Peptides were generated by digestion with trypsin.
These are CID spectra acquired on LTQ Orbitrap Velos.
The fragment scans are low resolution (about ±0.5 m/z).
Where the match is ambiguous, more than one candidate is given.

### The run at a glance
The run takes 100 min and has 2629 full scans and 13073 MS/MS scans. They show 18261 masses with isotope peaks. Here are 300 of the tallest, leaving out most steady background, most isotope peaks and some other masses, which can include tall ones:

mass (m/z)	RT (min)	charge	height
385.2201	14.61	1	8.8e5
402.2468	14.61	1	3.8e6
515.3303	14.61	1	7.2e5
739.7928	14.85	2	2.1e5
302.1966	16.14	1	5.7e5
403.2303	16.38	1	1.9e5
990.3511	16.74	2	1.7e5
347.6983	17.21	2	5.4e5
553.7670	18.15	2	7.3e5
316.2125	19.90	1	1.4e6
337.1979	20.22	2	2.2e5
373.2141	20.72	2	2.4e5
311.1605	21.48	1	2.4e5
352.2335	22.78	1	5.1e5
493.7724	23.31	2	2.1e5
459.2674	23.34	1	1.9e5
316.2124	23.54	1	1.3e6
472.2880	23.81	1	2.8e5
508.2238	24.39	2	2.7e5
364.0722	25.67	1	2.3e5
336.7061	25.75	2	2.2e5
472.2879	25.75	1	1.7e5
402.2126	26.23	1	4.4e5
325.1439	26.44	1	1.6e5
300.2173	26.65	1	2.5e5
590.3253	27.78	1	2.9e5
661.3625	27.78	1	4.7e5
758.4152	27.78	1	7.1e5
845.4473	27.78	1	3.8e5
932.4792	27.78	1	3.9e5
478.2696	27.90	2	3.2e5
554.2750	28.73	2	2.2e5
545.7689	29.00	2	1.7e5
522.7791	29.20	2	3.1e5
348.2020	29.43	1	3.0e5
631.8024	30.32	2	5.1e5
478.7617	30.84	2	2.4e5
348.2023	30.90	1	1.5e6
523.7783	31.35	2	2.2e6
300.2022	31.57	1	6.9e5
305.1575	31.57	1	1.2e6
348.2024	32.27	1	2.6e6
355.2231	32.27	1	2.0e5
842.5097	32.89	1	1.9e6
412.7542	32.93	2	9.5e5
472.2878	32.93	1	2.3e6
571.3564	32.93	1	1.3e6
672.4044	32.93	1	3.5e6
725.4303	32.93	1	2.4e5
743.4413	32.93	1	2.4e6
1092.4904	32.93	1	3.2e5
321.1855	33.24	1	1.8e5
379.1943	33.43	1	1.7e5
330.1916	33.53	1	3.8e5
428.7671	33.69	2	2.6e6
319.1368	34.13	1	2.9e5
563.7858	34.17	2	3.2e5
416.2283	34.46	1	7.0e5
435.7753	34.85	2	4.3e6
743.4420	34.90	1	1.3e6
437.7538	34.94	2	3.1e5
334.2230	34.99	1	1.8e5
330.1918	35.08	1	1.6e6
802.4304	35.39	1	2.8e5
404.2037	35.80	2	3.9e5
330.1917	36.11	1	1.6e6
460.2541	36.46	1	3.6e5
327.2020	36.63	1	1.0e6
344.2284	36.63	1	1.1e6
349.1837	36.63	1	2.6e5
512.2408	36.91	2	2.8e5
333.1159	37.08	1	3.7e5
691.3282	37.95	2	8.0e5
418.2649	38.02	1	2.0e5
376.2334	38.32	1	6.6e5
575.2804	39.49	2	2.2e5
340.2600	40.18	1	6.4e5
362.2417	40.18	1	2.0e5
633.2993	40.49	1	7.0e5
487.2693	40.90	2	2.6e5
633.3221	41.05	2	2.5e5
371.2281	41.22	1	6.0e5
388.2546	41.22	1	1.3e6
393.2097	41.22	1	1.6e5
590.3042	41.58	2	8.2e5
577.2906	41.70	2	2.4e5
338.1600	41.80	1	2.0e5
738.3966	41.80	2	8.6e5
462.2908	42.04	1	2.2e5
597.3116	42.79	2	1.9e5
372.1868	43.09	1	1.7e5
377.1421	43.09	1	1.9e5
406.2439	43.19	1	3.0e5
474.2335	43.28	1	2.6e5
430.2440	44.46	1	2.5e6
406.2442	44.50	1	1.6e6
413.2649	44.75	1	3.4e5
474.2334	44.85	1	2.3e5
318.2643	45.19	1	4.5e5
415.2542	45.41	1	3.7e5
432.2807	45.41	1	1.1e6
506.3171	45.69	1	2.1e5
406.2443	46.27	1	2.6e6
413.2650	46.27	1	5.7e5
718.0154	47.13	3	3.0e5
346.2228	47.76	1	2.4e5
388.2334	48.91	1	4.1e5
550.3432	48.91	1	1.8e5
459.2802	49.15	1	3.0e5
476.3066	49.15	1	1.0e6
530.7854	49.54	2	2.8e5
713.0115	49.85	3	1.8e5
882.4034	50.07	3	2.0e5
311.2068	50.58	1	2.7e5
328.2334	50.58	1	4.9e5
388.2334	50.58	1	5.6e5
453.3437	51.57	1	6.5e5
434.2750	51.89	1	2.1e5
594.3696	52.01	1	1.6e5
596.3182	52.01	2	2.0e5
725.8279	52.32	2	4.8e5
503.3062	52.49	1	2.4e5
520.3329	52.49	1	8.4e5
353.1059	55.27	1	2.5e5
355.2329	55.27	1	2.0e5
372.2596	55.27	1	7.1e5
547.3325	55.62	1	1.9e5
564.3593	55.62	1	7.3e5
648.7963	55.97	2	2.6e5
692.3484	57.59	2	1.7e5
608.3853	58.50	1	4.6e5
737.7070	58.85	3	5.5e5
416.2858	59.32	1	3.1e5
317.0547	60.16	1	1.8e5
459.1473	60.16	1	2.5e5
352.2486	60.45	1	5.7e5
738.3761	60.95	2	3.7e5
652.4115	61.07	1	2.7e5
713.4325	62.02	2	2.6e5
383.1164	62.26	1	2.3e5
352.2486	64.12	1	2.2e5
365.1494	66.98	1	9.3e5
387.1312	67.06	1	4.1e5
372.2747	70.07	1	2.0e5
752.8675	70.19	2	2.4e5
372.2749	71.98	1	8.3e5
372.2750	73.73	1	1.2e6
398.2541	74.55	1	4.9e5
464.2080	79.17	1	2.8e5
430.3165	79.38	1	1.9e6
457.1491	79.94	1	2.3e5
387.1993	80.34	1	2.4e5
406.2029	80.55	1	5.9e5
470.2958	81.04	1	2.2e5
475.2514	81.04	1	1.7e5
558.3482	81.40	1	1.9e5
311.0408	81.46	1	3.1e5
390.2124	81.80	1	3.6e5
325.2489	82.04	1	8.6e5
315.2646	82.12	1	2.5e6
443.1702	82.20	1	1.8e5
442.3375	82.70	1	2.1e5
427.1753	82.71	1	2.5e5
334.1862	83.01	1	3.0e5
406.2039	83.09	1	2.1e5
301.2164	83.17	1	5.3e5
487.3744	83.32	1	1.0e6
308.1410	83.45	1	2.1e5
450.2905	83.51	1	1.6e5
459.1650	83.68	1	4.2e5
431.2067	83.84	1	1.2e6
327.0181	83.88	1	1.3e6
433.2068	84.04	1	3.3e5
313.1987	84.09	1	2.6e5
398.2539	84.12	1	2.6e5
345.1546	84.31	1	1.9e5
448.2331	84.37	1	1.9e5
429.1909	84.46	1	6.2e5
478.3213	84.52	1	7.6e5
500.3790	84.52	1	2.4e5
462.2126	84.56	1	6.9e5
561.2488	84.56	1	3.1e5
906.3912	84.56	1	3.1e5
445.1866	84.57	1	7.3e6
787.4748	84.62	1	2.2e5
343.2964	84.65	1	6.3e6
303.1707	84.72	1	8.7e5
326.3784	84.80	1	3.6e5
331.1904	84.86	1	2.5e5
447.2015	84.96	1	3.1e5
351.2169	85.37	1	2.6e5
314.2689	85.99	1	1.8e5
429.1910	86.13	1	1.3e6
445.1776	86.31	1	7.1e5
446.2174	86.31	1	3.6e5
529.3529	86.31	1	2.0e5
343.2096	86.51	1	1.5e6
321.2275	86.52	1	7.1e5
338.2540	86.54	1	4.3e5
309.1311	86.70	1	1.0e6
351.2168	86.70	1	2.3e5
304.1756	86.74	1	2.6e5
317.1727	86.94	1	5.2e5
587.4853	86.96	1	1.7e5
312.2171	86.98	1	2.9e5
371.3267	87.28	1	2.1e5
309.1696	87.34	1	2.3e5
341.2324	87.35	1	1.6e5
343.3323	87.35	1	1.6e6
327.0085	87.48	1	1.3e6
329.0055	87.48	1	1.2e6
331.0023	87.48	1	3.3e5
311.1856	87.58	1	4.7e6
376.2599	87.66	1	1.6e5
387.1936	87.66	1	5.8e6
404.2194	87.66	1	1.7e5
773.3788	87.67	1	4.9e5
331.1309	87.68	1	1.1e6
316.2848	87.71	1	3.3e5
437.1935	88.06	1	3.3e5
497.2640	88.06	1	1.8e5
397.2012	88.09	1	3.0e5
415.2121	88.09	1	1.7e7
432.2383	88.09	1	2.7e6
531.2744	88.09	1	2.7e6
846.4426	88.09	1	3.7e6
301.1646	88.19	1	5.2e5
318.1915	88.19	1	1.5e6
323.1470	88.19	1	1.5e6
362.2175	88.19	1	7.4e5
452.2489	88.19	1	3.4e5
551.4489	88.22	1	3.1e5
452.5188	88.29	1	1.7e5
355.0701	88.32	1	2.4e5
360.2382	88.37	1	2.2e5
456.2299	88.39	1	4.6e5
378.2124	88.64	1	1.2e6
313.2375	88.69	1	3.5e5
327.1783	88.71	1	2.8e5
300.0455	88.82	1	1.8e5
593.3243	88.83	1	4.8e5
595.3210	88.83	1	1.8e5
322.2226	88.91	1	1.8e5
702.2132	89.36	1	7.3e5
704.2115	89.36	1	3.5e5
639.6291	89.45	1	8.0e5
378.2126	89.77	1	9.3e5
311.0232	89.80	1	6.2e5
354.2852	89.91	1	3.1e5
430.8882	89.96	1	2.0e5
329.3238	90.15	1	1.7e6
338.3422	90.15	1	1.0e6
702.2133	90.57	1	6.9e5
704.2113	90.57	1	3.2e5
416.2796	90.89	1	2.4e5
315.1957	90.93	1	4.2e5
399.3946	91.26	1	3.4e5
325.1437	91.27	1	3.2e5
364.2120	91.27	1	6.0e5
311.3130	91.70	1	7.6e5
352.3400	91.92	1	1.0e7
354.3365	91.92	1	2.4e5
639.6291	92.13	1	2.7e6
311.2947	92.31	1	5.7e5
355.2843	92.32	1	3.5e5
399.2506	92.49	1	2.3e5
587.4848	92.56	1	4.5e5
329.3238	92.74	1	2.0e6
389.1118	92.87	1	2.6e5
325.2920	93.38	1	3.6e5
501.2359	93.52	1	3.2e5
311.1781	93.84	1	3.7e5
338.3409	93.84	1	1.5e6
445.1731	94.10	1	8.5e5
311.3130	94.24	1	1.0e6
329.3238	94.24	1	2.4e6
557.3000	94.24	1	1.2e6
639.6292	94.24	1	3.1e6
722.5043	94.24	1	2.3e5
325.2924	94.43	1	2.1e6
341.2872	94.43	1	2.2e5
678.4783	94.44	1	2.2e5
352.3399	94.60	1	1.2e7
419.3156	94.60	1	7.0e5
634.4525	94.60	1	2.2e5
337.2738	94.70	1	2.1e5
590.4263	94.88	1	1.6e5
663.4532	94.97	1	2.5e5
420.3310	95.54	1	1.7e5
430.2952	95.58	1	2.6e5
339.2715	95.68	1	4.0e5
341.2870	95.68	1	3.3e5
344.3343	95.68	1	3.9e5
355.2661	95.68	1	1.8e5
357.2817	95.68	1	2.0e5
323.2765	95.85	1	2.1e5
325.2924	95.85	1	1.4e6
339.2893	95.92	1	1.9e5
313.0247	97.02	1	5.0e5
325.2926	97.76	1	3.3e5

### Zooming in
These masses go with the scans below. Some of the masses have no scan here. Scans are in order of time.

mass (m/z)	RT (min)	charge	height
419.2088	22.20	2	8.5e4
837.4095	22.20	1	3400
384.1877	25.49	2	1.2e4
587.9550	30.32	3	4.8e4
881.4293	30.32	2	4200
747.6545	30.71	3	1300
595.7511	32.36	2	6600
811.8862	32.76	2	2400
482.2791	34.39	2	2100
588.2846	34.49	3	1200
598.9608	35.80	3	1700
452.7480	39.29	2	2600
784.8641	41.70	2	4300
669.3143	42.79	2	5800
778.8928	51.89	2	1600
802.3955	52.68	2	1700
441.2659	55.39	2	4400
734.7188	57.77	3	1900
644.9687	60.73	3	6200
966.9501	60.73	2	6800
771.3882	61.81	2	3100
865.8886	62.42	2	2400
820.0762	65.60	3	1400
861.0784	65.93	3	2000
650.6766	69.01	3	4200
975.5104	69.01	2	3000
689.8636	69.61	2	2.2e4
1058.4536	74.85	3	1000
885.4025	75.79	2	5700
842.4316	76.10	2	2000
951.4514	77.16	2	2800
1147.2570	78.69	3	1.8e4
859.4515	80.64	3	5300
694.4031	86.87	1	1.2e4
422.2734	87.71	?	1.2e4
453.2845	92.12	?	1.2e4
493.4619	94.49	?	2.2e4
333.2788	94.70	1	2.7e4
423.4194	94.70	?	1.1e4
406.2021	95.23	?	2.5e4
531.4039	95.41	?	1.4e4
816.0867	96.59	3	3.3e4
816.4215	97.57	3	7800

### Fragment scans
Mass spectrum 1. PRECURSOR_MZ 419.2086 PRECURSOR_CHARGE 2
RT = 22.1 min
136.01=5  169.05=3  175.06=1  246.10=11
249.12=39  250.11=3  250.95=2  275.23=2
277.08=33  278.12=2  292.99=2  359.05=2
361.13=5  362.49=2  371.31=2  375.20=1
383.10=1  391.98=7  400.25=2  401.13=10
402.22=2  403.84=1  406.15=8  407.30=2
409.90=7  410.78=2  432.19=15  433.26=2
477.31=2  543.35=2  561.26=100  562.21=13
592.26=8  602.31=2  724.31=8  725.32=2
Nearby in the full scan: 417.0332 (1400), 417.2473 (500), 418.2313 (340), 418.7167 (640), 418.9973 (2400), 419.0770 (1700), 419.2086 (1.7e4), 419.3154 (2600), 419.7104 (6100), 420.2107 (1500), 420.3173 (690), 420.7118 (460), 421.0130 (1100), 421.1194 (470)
First choice: LYEADAR
Confidence in the match: 0.99
Could also be: none
Interpreted peaks: 136.01 Imm-Y, 175.06 y1, 246.10 y2, 249.12 a2, 277.08 b2, 361.13 y3, 406.15 b3, 407.30 b3 M+1, 432.19 y4, 433.26 y4 M+1, 477.31 b4, 561.26 y5, 562.21 y5 M+1, 592.26 b5, 724.31 y6, 725.32 y6 M+1

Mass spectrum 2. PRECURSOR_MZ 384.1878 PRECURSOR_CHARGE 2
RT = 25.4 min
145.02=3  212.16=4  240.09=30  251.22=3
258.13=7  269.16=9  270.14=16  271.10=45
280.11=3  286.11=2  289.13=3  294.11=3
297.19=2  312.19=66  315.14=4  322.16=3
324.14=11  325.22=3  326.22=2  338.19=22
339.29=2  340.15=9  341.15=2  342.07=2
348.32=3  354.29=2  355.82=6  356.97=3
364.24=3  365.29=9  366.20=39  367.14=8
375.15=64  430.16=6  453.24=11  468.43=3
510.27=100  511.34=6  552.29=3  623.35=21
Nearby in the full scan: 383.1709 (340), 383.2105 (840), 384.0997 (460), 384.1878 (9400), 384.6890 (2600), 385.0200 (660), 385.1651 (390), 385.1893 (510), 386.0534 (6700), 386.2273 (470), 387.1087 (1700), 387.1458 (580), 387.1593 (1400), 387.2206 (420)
First choice: LSGGDYR
Confidence in the match: 0.80
Could also be: none
Interpreted peaks: 240.09 b3-H2O, 258.13 b3, 297.19 b4-H2O, 315.14 b4, 338.19 y2, 375.15 prec-H2O²⁺, 430.16 b5, 453.24 y3, 510.27 y4, 511.34 y4 M+1

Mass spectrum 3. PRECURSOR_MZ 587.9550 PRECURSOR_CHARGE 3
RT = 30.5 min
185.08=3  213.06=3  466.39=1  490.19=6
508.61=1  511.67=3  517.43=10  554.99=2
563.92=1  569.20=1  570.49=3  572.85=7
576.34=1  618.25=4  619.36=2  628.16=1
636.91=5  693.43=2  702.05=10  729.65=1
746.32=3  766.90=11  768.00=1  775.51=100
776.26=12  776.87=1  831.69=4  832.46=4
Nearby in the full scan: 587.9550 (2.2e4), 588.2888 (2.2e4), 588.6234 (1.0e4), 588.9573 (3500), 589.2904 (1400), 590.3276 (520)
First choice: VLFGREEGQQQGEER
Confidence in the match: 0.99
Could also be: none
Interpreted peaks: 185.08 a2, 213.06 b2, 490.19 y4, 517.43 y13³⁺, 554.99 y14³⁺, 572.85 b10²⁺, 618.25 y5, 619.36 y5 M+1, 636.91 b11²⁺, 702.05 y12²⁺, 746.32 y6, 775.51 y13²⁺

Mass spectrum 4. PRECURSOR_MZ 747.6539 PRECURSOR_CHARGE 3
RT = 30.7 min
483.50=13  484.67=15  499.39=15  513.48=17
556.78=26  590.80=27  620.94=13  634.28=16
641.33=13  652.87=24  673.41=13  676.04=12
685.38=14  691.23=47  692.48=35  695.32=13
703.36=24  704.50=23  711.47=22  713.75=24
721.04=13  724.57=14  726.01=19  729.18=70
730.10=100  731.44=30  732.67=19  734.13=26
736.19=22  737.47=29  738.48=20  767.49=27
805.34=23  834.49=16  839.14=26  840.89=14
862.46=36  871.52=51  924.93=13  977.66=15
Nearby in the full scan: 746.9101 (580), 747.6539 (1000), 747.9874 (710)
First choice: none found

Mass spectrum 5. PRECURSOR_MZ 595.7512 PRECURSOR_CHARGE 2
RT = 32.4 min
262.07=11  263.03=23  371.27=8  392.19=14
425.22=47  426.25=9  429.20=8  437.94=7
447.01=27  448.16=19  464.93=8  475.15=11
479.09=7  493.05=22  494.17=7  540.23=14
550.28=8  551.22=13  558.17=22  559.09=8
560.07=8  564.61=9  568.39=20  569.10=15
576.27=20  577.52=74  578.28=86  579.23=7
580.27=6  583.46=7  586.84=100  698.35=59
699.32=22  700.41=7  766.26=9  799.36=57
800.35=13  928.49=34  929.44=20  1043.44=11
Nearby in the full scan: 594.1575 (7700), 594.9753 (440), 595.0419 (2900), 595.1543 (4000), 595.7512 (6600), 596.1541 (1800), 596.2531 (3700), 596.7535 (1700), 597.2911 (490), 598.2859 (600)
First choice: FDETTGDYSR
Confidence in the match: 0.99
Could also be: none
Interpreted peaks: 262.07 y2, 263.03 b2, 392.19 b3, 425.22 y3, 426.25 y3 M+1, 464.93 y8²⁺, 475.15 b4-H2O, 540.23 y4, 576.27 b5-H2O, 586.84 prec-H2O²⁺, 698.35 y6, 699.32 y6 M+1, 766.26 b7, 799.36 y7, 800.35 y7 M+1, 928.49 y8, 1043.44 y9

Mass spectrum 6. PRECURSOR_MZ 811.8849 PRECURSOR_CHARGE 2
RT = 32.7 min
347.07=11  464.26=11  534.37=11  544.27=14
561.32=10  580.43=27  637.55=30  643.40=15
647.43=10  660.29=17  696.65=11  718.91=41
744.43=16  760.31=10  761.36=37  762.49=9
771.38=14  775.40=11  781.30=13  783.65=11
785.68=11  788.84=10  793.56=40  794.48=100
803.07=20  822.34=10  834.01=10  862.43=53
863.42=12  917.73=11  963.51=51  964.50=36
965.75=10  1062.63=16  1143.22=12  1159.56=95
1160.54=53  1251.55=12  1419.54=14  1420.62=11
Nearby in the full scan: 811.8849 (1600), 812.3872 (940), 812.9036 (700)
First choice: GEYNPVTTNNTEVGK
Confidence in the match: 0.99
Could also be: none
Interpreted peaks: 464.26 b4, 544.27 b5-NH3, 561.32 b5, 580.43 y11²⁺, 637.55 y12²⁺, 643.40 b6-NH3, 647.43 y6, 660.29 b6, 718.91 y13²⁺, 744.43 y7-NH3 or b7-NH3, 761.36 y7, 762.49 y7 M+1, 783.65 y14²⁺, 803.07 prec-H2O²⁺, 862.43 y8, 863.42 y8 M+1, 963.51 y9, 964.50 y9 M+1, 1062.63 y10, 1159.56 y11, 1160.54 y11 M+1

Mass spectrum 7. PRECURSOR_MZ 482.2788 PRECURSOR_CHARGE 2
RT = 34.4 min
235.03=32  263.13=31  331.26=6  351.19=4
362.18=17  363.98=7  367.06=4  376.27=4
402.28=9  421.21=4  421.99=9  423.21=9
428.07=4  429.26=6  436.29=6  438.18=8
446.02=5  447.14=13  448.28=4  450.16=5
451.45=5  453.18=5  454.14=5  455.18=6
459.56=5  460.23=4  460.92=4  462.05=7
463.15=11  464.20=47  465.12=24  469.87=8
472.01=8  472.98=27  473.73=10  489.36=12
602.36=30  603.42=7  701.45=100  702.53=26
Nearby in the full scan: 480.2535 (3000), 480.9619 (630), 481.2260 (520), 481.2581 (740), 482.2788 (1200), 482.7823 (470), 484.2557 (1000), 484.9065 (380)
First choice: YVVLSAPSK
Confidence in the match: 0.99
Could also be: none
Interpreted peaks: 235.03 a2, 263.13 b2, 331.26 y3, 351.19 y7²⁺, 362.18 b3, 402.28 y4, 489.36 y5, 602.36 y6, 603.42 y6 M+1, 701.45 y7, 702.53 y7 M+1

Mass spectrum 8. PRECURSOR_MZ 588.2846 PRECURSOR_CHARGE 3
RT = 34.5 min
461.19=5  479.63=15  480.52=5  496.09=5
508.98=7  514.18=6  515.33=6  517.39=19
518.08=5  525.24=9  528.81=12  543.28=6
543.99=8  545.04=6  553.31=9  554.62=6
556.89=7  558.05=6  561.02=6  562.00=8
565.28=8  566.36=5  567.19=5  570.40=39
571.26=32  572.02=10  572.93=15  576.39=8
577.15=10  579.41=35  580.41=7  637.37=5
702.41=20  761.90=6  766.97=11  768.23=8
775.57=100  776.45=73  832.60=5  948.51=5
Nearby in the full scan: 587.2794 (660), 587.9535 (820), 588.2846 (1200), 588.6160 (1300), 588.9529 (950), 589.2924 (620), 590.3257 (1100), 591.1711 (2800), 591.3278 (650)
First choice: unassigned

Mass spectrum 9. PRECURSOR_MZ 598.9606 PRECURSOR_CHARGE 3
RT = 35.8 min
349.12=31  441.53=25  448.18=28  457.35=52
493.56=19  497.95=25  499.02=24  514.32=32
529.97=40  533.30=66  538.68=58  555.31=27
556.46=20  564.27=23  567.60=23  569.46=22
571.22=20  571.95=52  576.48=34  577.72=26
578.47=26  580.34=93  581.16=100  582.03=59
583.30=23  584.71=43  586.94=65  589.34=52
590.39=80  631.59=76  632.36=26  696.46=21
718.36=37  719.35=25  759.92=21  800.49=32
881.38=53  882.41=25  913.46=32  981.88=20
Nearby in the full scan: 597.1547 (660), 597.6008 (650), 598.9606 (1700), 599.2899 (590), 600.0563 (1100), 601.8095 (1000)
First choice: TGERGDIALYNAEQEK picked at isotope +1
Confidence in the match: 0.85
Could also be: none
Interpreted peaks: 457.35 b9²⁺, 497.95 y8²⁺, 533.30 y4, 538.68 b10²⁺, 631.59 b12²⁺, 718.36 y6, 759.92 b14²⁺, 800.49 b8, 881.38 y7, 882.41 y7 M+1, 913.46 b9

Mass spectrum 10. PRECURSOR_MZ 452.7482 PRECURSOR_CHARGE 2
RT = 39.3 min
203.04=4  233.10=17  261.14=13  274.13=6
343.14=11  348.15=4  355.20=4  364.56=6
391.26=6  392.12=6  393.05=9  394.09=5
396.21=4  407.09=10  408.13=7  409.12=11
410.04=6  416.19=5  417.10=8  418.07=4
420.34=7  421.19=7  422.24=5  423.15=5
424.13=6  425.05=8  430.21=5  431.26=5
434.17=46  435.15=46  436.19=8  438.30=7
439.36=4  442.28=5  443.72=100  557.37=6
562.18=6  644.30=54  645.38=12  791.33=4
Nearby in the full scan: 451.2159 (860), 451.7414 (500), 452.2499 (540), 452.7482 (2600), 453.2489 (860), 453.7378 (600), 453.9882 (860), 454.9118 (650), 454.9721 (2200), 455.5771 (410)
First choice: LFSDVAPR
Confidence in the match: 0.98
Could also be: none
Interpreted peaks: 233.10 a2, 261.14 b2, 343.14 y3, 348.15 b3, 396.21 y7²⁺, 435.15 a4, 442.28 y4, 443.72 prec-H2O²⁺, 557.37 y5, 562.18 b5, 644.30 y6, 645.38 y6 M+1, 791.33 y7

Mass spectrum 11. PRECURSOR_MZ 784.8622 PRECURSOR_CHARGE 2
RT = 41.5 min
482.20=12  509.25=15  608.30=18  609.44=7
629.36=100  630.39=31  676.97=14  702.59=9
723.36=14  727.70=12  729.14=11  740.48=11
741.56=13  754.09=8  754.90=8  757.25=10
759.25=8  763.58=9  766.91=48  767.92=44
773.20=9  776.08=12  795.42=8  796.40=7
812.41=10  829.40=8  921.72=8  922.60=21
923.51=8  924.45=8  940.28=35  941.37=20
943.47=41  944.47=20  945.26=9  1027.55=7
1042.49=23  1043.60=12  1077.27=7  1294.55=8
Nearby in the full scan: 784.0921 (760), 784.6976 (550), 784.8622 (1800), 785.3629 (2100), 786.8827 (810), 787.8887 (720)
First choice: ESYFVDAQPQQKE
Confidence in the match: 0.99
Could also be: none
Interpreted peaks: 509.25 b4-H2O, 608.30 b5-H2O, 609.44 b5-H2O M+1, 629.36 y5, 630.39 y5 M+1, 676.97 y11²⁺, 723.36 b6-H2O, 776.08 prec-H2O²⁺, 812.41 b7, 940.28 b8, 941.37 b8 M+1, 943.47 y8, 944.47 y8 M+1, 1042.49 y9, 1043.60 y9 M+1

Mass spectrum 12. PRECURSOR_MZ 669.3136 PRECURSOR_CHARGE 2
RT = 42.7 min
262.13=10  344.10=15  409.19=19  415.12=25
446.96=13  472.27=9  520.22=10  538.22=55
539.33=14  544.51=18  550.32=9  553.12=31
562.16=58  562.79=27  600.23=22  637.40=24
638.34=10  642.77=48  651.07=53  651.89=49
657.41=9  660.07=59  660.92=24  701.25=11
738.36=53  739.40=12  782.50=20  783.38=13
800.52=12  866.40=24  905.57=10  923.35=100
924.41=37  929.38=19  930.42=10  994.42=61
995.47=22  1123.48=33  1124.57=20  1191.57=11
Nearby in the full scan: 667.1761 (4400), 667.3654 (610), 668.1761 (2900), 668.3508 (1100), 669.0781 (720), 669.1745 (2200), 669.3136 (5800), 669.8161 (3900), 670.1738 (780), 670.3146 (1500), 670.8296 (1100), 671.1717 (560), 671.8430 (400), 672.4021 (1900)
First choice: DVEAGQTVEFDK
Confidence in the match: 0.99
Could also be: none
Interpreted peaks: 262.13 y2, 344.10 b3, 409.19 y3, 415.12 b4, 472.27 b5, 520.22 y4-H2O, 538.22 y4, 539.33 y4 M+1, 562.16 y10²⁺, 600.23 b6, 637.40 y5, 638.34 y5 M+1, 660.07 prec-H2O²⁺, 701.25 b7, 738.36 y6, 739.40 y6 M+1, 866.40 y7, 923.35 y8, 924.41 y8 M+1, 929.38 b9, 930.42 b9 M+1, 994.42 y9, 995.47 y9 M+1, 1123.48 y10, 1124.57 y10 M+1, 1191.57 b11

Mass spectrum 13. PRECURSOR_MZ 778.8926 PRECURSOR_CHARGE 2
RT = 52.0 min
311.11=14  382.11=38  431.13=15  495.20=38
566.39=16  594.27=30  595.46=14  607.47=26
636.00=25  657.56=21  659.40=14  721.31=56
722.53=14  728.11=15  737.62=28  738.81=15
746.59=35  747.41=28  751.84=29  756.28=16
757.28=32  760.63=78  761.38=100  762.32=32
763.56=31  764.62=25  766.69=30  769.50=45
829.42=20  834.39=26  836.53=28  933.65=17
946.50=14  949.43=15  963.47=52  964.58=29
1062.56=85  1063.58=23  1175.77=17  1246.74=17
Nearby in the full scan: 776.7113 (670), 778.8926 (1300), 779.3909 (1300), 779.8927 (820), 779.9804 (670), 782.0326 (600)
First choice: M[+15.9949]YAIVEINGQQFK
Confidence in the match: 0.99
Could also be: none
Interpreted peaks: 311.11 b2, 382.11 b3, 495.20 b4, 594.27 b5, 595.46 b5 M+1, 607.47 y5, 721.31 y6, 769.50 prec-H2O²⁺, 834.39 y7, 836.53 b7, 946.50 y8-NH3, 963.47 y8, 964.58 y8 M+1, 1062.56 y9, 1063.58 y9 M+1, 1175.77 y10, 1246.74 y11

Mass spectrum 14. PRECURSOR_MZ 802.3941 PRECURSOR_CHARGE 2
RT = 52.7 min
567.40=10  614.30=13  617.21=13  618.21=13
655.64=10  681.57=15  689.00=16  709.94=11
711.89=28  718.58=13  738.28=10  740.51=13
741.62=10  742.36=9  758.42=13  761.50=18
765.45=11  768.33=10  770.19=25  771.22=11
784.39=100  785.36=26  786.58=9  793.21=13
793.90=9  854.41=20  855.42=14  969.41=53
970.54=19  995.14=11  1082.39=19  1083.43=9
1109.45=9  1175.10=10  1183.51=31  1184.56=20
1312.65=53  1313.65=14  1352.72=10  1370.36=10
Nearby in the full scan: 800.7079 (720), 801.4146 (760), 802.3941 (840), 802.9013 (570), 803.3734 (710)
First choice: YQETLDSSIYGISK
Confidence in the match: 0.99
Could also be: none
Interpreted peaks: 567.40 y5, 617.21 b5-H2O, 793.21 prec-H2O²⁺, 854.41 y8, 969.41 y9, 970.54 y9 M+1, 1082.39 y10, 1083.43 y10 M+1, 1183.51 y11, 1184.56 y11 M+1, 1312.65 y12, 1313.65 y12 M+1

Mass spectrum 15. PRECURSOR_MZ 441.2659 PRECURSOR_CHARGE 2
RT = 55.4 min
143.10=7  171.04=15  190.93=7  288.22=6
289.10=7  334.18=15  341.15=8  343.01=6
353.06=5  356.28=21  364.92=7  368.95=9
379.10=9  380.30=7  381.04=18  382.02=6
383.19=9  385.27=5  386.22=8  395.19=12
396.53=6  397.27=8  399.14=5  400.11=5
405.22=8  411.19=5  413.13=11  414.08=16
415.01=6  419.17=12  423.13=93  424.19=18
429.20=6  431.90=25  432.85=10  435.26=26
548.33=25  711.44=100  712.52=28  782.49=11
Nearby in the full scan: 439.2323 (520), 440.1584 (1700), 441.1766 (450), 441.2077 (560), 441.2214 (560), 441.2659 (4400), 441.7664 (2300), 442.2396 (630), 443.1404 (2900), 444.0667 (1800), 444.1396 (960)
First choice: VAYLFIR
Confidence in the match: 0.99
Could also be: none
Interpreted peaks: 143.10 a2, 171.04 b2, 288.22 y2, 334.18 b3, 356.28 y5²⁺, 429.20 b4-H2O, 435.26 y3, 548.33 y4, 711.44 y5, 712.52 y5 M+1, 782.49 y6

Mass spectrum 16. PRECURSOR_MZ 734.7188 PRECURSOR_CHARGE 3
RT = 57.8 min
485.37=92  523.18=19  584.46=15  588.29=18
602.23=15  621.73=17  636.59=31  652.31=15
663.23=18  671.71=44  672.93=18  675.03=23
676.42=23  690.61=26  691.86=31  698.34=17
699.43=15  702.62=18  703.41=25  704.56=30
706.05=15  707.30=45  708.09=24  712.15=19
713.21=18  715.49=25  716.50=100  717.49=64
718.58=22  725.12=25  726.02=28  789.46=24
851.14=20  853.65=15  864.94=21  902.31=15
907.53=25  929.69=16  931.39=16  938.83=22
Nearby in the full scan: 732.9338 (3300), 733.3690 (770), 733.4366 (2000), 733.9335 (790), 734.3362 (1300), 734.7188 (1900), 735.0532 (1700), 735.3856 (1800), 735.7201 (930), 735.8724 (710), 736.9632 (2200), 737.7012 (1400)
First choice: SIGPSYYYLNLEGVSIGNKK
Confidence in the match: 0.55
Could also be: none
Interpreted peaks: 636.59 y12²⁺ or b11²⁺, 691.86 b12-H2O²⁺, 907.53 b17²⁺, 931.39 b8 or y9

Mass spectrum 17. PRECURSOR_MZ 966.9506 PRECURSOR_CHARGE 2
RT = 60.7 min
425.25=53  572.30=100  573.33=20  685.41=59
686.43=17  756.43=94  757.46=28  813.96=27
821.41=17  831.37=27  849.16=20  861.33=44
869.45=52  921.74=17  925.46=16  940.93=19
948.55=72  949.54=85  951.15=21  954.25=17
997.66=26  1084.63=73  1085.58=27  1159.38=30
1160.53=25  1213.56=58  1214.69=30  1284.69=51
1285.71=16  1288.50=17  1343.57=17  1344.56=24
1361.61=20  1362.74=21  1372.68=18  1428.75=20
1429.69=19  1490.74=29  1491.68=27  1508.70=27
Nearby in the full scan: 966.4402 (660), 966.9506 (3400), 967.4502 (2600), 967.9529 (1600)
First choice: SNSDTGSAESQIALFSYR
Confidence in the match: 0.99
Could also be: none
Interpreted peaks: 425.25 y3, 572.30 y4, 573.33 y4 M+1, 685.41 y5, 686.43 y5 M+1, 756.43 y6, 757.46 y6 M+1, 813.96 y15-H2O²⁺, 831.37 b9-H2O, 869.45 y7, 997.66 y8, 1084.63 y9, 1085.58 y9 M+1, 1213.56 y10, 1214.69 y10 M+1, 1284.69 y11, 1285.71 y11 M+1, 1343.57 b14-H2O, 1344.56 b14-NH3, 1361.61 b14, 1362.74 b14 M+1, 1428.75 y13, 1429.69 y13 M+1, 1490.74 b15-H2O, 1508.70 b15

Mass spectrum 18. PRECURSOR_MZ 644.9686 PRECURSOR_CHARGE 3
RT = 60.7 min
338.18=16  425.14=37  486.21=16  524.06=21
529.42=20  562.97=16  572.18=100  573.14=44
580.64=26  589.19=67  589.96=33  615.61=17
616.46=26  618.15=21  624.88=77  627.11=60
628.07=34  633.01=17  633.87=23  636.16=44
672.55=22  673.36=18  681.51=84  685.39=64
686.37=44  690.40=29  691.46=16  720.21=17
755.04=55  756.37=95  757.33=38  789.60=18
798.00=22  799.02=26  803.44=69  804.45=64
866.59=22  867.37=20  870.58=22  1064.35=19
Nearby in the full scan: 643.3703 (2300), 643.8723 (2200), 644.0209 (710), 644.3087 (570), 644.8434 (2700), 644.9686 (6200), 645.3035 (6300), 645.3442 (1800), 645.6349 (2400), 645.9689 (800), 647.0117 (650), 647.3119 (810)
Same neutral mass as scan 17, in a different charge state and at about the same time. Shared peaks include that scan's y3, y4, y5 and y6.
First choice: SNSDTGSAESQIALFSYR
Confidence in the match: 0.99
Could also be: none
Interpreted peaks: 338.18 y2, 425.14 y3, 572.18 y4, 573.14 y4 M+1, 589.19 b12²⁺, 624.88 b13²⁺, 633.87 y11-H2O²⁺, 672.55 b14-H2O²⁺, 681.51 b14²⁺, 685.39 y5, 720.21 b8, 755.04 b15²⁺, 756.37 y6, 757.33 y6 M+1, 789.60 b16-H2O²⁺, 866.59 y16²⁺, 1064.35 b11

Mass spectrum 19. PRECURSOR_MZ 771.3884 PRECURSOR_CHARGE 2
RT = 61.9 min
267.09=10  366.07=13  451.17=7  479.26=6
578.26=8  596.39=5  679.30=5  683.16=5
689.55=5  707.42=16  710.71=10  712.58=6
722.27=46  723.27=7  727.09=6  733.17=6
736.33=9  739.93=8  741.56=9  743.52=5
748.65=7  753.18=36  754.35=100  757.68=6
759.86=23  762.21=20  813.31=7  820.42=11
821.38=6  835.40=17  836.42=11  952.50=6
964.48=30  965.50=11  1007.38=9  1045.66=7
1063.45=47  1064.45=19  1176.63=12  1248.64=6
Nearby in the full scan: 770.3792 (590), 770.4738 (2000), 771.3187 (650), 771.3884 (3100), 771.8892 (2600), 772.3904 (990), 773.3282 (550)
First choice: MYAIVEIN[+0.9840]GQQFK
Confidence in the match: 0.80
Could also be: MYAIVEINGQQ[+0.9840]FK 0.10; MYAIVEINGQ[+0.9840]QFK 0.10
The doubt is over which residue is modified.
Interpreted peaks (best match): 267.09 a2, 366.07 b3, 451.17 a4, 479.26 b4, 578.26 b5, 679.30 a6, 707.42 b6, 722.27 y6, 723.27 y6 M+1, 762.21 prec-H2O²⁺, 820.42 b7, 821.38 b7 M+1, 835.40 y7, 836.42 y7 M+1, 964.48 y8, 965.50 y8 M+1, 1045.66 y9-H2O, 1063.45 y9, 1064.45 y9 M+1, 1176.63 y10, 1248.64 b11

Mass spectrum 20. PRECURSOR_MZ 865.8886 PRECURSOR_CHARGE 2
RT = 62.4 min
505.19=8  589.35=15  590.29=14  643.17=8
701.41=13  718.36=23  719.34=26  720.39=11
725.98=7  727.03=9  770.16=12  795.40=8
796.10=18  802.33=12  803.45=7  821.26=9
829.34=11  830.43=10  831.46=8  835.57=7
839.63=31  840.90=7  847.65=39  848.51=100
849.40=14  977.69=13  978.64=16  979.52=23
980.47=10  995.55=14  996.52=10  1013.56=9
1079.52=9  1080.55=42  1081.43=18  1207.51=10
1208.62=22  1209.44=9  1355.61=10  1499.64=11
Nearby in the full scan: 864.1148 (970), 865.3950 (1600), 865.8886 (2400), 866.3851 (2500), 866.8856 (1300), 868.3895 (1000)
First choice: SSNSFQ[+0.9840]TLFENQN[+0.9840]GR
Confidence in the match: 0.70
Could also be: none
Interpreted peaks: 505.19 b5-H2O, 589.35 y5, 701.41 y6-NH3, 718.36 y6, 848.51 b8-H2O or y7-NH3, 978.64 y8, 995.55 b9-H2O, 1013.56 b9, 1079.52 y9, 1208.62 y10, 1209.44 y10 M+1, 1355.61 y11, 1499.64 b13

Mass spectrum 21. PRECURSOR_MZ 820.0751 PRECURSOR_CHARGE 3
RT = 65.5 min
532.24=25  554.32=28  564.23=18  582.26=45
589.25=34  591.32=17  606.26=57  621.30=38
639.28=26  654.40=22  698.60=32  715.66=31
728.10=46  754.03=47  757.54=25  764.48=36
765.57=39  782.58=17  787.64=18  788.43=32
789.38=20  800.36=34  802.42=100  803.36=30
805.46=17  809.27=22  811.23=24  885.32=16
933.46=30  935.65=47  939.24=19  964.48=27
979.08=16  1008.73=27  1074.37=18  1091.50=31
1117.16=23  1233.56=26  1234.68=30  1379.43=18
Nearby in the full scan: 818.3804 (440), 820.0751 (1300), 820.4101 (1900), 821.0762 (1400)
First choice: AIEEEFDVSAAAPVAVAGAAGGDAAAK
Confidence in the match: 0.90
Could also be: none
Interpreted peaks: 532.24 y6, 554.32 b5-H2O, 589.25 y7, 715.66 b14²⁺, 788.43 y10, 789.38 y10 M+1, 800.36 b16²⁺, 933.46 b8, 935.65 b20²⁺, 1008.73 y23²⁺, 1091.50 b10, 1233.56 b12

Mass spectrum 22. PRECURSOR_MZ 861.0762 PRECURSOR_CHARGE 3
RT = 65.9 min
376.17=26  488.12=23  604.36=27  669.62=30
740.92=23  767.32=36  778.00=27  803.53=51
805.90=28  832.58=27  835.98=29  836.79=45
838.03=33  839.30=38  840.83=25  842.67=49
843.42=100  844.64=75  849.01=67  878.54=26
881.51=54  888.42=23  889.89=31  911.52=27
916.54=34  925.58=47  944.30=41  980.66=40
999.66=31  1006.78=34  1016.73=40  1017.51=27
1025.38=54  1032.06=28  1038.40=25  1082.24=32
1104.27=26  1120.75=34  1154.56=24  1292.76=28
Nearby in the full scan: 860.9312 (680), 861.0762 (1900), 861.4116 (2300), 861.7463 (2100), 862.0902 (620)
First choice: GVVYISLADNM[+15.9949]LYQSGSYEVNSR
Confidence in the match: 0.99
Could also be: none
Interpreted peaks: 376.17 y3, 604.36 y5, 767.32 y6, 803.53 b8, 832.58 y14²⁺, 835.98 b15²⁺, 889.89 y15²⁺, 911.52 y8, 925.58 y16²⁺, 980.66 b18-H2O²⁺, 1025.38 y18²⁺, 1082.24 y19²⁺, 1154.56 y20-H2O²⁺, 1292.76 b12

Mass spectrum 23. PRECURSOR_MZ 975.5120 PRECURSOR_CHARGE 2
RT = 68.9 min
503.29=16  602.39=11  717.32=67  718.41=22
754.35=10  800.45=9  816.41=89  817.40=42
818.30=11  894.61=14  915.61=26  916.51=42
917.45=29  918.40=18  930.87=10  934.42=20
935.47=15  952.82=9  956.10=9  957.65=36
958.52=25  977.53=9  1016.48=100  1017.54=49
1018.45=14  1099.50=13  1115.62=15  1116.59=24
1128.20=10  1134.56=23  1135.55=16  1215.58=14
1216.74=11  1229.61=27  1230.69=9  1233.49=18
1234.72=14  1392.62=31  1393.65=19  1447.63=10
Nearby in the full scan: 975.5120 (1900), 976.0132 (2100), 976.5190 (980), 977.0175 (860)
First choice: EVESLYNVTVVDVNTIR
Confidence in the match: 0.99
Could also be: none
Interpreted peaks: 503.29 y4, 602.39 y5, 717.32 y6, 718.41 y6 M+1, 816.41 y7, 817.40 y7 M+1, 915.61 y8, 934.42 b8, 935.47 b8 M+1, 1016.48 y9, 1017.54 y9 M+1, 1115.62 y10, 1116.59 b10-H2O, 1134.56 b10, 1135.55 b10 M+1, 1215.58 b11-H2O, 1216.74 b11-H2O M+1, 1229.61 y11, 1230.69 y11 M+1, 1233.49 b11, 1392.62 y12, 1393.65 y12 M+1, 1447.63 b13

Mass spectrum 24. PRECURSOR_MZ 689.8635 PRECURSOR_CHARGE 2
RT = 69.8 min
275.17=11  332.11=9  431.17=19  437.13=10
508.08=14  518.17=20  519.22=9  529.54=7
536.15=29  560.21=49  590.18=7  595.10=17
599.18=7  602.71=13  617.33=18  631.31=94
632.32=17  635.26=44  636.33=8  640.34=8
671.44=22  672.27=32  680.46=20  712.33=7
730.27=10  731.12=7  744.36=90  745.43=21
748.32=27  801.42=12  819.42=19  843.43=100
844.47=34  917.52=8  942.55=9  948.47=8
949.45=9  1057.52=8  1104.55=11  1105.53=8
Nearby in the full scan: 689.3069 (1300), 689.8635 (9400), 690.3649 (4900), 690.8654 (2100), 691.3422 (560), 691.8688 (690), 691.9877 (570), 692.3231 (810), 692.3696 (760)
First choice: SSFDVVLAEVGGAK
Confidence in the match: 0.99
Could also be: none
Interpreted peaks: 275.17 y3, 332.11 y4, 431.17 y5, 437.13 b4, 518.17 b5-H2O, 529.54 y11²⁺, 536.15 b5, 560.21 y6, 602.71 y12²⁺, 617.33 b6-H2O, 631.31 y7, 632.32 y7 M+1, 635.26 b6, 636.33 b6 M+1, 730.27 b7-H2O, 744.36 y8, 745.43 y8 M+1, 748.32 b7, 801.42 b8-H2O, 819.42 b8, 843.43 y9, 844.47 y9 M+1, 942.55 y10, 948.47 b9, 1057.52 y11, 1104.55 b11, 1105.53 b11 M+1

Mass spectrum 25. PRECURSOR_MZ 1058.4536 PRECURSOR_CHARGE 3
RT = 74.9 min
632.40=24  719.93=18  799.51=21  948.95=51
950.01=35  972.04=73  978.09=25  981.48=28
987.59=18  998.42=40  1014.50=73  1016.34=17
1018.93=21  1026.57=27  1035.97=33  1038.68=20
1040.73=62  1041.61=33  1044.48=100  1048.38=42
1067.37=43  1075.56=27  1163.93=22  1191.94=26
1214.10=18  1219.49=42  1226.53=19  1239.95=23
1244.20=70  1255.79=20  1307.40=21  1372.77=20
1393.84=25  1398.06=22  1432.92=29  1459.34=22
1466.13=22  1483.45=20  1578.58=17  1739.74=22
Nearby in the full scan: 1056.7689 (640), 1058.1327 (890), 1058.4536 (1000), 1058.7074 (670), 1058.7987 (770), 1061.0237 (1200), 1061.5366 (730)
First choice: IDDDTYQVQ[+0.9840]VVSWYDNEN[+0.9840]SYTSQM[+15.9949]VR
Confidence in the match: 0.35
Could also be: IDDDTYQ[+0.9840]VQVVSWYDNEN[+0.9840]SYTSQM[+15.9949]VR 0.10; IDDDTYQVQ[+0.9840]VVSWYDN[+0.9840]ENSYTSQM[+15.9949]VR 0.10; IDDDTYQVQVVSWYDN[+0.9840]EN[+0.9840]SYTSQM[+15.9949]VR 0.05
The doubt is over which residue is modified.
Interpreted peaks (best match): 948.95 y15²⁺, 972.04 b16²⁺, 987.59 y8, 998.42 y16²⁺, 1048.38 y17²⁺, 1219.49 b20²⁺, 1226.53 y20²⁺, 1307.40 y21²⁺

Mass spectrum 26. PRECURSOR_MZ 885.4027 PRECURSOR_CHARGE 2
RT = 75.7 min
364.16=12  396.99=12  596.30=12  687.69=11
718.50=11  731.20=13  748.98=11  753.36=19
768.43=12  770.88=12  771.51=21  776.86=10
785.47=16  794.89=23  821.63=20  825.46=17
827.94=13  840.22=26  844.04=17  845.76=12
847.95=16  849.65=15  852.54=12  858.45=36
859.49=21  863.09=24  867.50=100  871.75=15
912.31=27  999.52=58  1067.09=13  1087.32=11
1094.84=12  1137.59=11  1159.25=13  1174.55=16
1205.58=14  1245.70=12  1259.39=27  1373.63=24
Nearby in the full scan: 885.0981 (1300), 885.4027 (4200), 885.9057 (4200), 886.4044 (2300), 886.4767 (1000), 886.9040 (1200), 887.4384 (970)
First choice: FESFFLSSTQAQQSY
Confidence in the match: 0.99
Could also be: none
Interpreted peaks: 364.16 b3, 396.99 y3, 596.30 y5, 753.36 b6-H2O, 771.51 b6, 825.46 y7, 858.45 b7, 859.49 b7 M+1, 912.31 y8, 999.52 y9, 1174.55 b10, 1245.70 b11, 1259.39 y11, 1373.63 b12

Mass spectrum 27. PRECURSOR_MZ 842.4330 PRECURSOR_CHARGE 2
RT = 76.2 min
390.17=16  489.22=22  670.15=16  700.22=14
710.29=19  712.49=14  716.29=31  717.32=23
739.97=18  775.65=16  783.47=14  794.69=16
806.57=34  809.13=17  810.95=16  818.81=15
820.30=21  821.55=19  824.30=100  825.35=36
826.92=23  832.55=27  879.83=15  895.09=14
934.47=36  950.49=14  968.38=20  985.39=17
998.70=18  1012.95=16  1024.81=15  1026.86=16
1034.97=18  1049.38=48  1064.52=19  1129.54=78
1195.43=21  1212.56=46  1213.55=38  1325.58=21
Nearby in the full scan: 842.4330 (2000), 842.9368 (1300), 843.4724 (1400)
First choice: ASSILYDAFNIVQDK
Confidence in the match: 0.99
Could also be: none
Interpreted peaks: 390.17 y3, 489.22 y4, 716.29 y6, 934.47 y8, 968.38 b9, 1049.38 y9, 1064.52 b10-H2O, 1195.43 b11, 1212.56 y10, 1213.55 y10 M+1, 1325.58 y11

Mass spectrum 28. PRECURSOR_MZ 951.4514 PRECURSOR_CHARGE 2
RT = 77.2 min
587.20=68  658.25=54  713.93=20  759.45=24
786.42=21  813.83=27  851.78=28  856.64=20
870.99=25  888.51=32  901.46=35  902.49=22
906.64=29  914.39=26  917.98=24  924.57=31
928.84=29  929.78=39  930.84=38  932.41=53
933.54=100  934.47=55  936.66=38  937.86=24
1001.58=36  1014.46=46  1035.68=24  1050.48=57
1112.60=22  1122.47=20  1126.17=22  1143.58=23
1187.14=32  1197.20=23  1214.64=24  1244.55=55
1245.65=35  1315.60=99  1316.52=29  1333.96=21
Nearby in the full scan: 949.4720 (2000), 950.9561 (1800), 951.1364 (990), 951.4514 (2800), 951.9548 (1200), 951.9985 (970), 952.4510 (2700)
First choice: IWM[+15.9949]LQAELDQAPEIDN
Confidence in the match: 0.90
Could also be: none
Interpreted peaks: 587.20 y5, 658.25 y6, 759.45 b6, 786.42 y7, 888.51 b7, 901.46 y8, 902.49 y8 M+1, 1001.58 b8, 1014.46 y9, 1143.58 y10, 1214.64 y11, 1244.55 b10, 1245.65 b10 M+1, 1315.60 b11, 1316.52 b11 M+1

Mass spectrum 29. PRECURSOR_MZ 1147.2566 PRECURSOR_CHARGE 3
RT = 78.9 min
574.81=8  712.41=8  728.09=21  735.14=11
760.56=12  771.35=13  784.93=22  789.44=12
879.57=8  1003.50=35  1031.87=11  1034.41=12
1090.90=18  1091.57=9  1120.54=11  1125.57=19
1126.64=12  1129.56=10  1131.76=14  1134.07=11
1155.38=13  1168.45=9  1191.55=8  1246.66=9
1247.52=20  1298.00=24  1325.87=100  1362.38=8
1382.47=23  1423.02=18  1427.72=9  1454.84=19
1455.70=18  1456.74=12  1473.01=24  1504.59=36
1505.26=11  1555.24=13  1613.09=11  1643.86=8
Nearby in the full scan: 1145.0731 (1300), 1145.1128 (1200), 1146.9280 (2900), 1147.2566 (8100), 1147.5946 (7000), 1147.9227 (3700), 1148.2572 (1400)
First choice: TNDTPM[+15.9949]IGTLAGANSLLNALPEEVIQHTFN[+0.9840]LK
Confidence in the match: 0.55
Could also be: TNDTPM[+15.9949]IGTLAGANSLLNALPEEVIQ[+0.9840]HTFNLK 0.15; TNDTPM[+15.9949]IGTLAGANSLLN[+0.9840]ALPEEVIQHTFNLK 0.05
The doubt is over which residue is modified.
Interpreted peaks (best match): 728.09 y19³⁺, 760.56 y6, 771.35 b7-H2O, 784.93 y13²⁺, 789.44 b7, 1003.50 y28³⁺, 1034.41 y18²⁺, 1091.57 y19²⁺, 1131.76 b11, 1155.38 y21²⁺, 1247.52 y23²⁺, 1298.00 y24²⁺, 1325.87 y25²⁺, 1504.59 y28²⁺, 1555.24 y29²⁺, 1613.09 y30²⁺

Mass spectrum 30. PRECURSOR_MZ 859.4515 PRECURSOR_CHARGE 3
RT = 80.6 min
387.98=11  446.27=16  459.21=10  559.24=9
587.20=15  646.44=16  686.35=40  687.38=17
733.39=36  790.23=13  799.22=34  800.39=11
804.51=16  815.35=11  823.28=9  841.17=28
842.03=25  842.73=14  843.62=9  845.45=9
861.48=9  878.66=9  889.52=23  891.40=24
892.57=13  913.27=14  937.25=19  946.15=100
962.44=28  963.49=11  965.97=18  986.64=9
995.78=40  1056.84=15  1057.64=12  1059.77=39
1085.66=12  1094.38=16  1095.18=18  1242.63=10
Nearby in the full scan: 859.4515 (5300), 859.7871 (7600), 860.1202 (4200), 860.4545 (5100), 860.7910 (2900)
First choice: [-17.0265]-QIYAQVINDLTGTTLASASSLGLEK
Confidence in the match: 0.99
Could also be: none
Interpreted peaks: 446.27 y4, 459.21 b4, 559.24 y5 or a5, 587.20 b5, 646.44 y6, 686.35 b6, 687.38 b6 M+1, 733.39 y7, 799.22 b15-H2O²⁺ or b7, 804.51 y8, 889.52 y18²⁺, 891.40 y9, 892.57 y9 M+1, 946.15 y19²⁺, 962.44 y10, 963.49 y10 M+1, 965.97 b19²⁺, 986.64 y20-H2O²⁺, 995.78 y20²⁺, 1059.77 y21²⁺, 1085.66 b22-H2O²⁺, 1095.18 y22²⁺, 1242.63 b11

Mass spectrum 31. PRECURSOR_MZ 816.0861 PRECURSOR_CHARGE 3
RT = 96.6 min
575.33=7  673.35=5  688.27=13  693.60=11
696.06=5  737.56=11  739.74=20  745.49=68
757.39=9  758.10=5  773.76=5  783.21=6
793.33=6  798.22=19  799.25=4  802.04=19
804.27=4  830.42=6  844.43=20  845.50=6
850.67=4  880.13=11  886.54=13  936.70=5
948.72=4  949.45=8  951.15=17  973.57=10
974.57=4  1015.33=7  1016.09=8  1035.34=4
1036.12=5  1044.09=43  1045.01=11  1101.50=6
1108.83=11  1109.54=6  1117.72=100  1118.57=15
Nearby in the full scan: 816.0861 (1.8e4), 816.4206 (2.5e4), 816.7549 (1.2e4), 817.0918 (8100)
First choice: VLFGEEEEQRQQEGVIVELSK
Confidence in the match: 0.99
Could also be: none
Interpreted peaks: 575.33 y5, 673.35 b11²⁺, 688.27 y6, 693.60 y12²⁺, 737.56 b12²⁺, 745.49 y19³⁺, 757.39 y13²⁺, 802.04 b13²⁺, 804.27 b7, 830.42 b14²⁺, 844.43 y8, 845.50 y8 M+1, 880.13 b15²⁺, 886.54 y15²⁺, 951.15 y16²⁺, 973.57 y9, 974.57 y9 M+1, 1044.09 y18²⁺, 1101.50 y10, 1117.72 y19²⁺

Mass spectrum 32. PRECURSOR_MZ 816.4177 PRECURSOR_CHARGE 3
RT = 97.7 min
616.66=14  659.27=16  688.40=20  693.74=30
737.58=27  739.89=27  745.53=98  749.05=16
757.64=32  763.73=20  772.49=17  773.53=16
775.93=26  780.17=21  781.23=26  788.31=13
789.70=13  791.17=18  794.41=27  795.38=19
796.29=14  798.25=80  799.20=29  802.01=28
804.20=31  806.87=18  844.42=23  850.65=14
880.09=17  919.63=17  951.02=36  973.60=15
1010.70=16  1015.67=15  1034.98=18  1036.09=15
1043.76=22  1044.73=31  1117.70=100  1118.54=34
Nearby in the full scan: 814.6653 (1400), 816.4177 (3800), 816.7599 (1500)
First choice: VLFGEEEEQRQQEGVIVELSK picked at isotope +1
Confidence in the match: 0.90
Could also be: none
Interpreted peaks: 688.40 y6, 737.58 b12²⁺, 745.53 y19³⁺, 757.64 y13²⁺, 802.01 b13²⁺, 804.20 b7, 844.42 y8, 880.09 b15²⁺, 951.02 y16²⁺, 973.60 y9, 1015.67 y17²⁺, 1117.70 y19²⁺

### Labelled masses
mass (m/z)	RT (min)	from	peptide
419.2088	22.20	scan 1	LYEADAR
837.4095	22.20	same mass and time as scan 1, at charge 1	LYEADAR
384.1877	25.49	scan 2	LSGGDYR (uncertain)
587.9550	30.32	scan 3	VLFGREEGQQQGEER
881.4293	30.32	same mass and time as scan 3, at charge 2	VLFGREEGQQQGEER
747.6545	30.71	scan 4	unknown
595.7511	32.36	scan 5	FDETTGDYSR
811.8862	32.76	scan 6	GEYNPVTTNNTEVGK
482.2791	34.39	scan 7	YVVLSAPSK
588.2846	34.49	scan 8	unknown
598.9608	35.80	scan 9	TGERGDIALYNAEQEK picked at isotope +1
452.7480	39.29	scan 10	LFSDVAPR
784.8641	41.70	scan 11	ESYFVDAQPQQKE
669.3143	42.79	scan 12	DVEAGQTVEFDK
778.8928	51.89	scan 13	M[+15.9949]YAIVEINGQQFK
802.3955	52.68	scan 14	YQETLDSSIYGISK
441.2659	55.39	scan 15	VAYLFIR
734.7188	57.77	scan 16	SIGPSYYYLNLEGVSIGNKK (uncertain)
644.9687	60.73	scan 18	SNSDTGSAESQIALFSYR
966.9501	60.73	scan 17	SNSDTGSAESQIALFSYR
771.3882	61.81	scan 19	MYAIVEIN[+0.9840]GQQFK (site uncertain)
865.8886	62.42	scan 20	SSNSFQ[+0.9840]TLFENQN[+0.9840]GR (uncertain)
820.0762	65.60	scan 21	AIEEEFDVSAAAPVAVAGAAGGDAAAK
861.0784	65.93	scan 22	GVVYISLADNM[+15.9949]LYQSGSYEVNSR
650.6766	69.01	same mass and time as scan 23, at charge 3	EVESLYNVTVVDVNTIR
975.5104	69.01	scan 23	EVESLYNVTVVDVNTIR
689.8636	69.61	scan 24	SSFDVVLAEVGGAK
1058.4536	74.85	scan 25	IDDDTYQVQ[+0.9840]VVSWYDNEN[+0.9840]SYTSQM[+15.9949]VR (only a guess)
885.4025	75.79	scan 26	FESFFLSSTQAQQSY
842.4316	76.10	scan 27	ASSILYDAFNIVQDK
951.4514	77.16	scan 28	IWM[+15.9949]LQAELDQAPEIDN
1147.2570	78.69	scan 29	TNDTPM[+15.9949]IGTLAGANSLLNALPEEVIQHTFN[+0.9840]LK (uncertain)
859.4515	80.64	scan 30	[-17.0265]-QIYAQVINDLTGTTLASASSLGLEK
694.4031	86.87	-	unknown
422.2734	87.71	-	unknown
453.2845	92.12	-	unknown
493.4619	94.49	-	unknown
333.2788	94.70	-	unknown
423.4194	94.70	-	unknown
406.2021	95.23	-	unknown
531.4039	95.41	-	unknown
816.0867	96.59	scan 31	VLFGEEEEQRQQEGVIVELSK
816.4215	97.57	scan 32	VLFGEEEEQRQQEGVIVELSK picked at isotope +1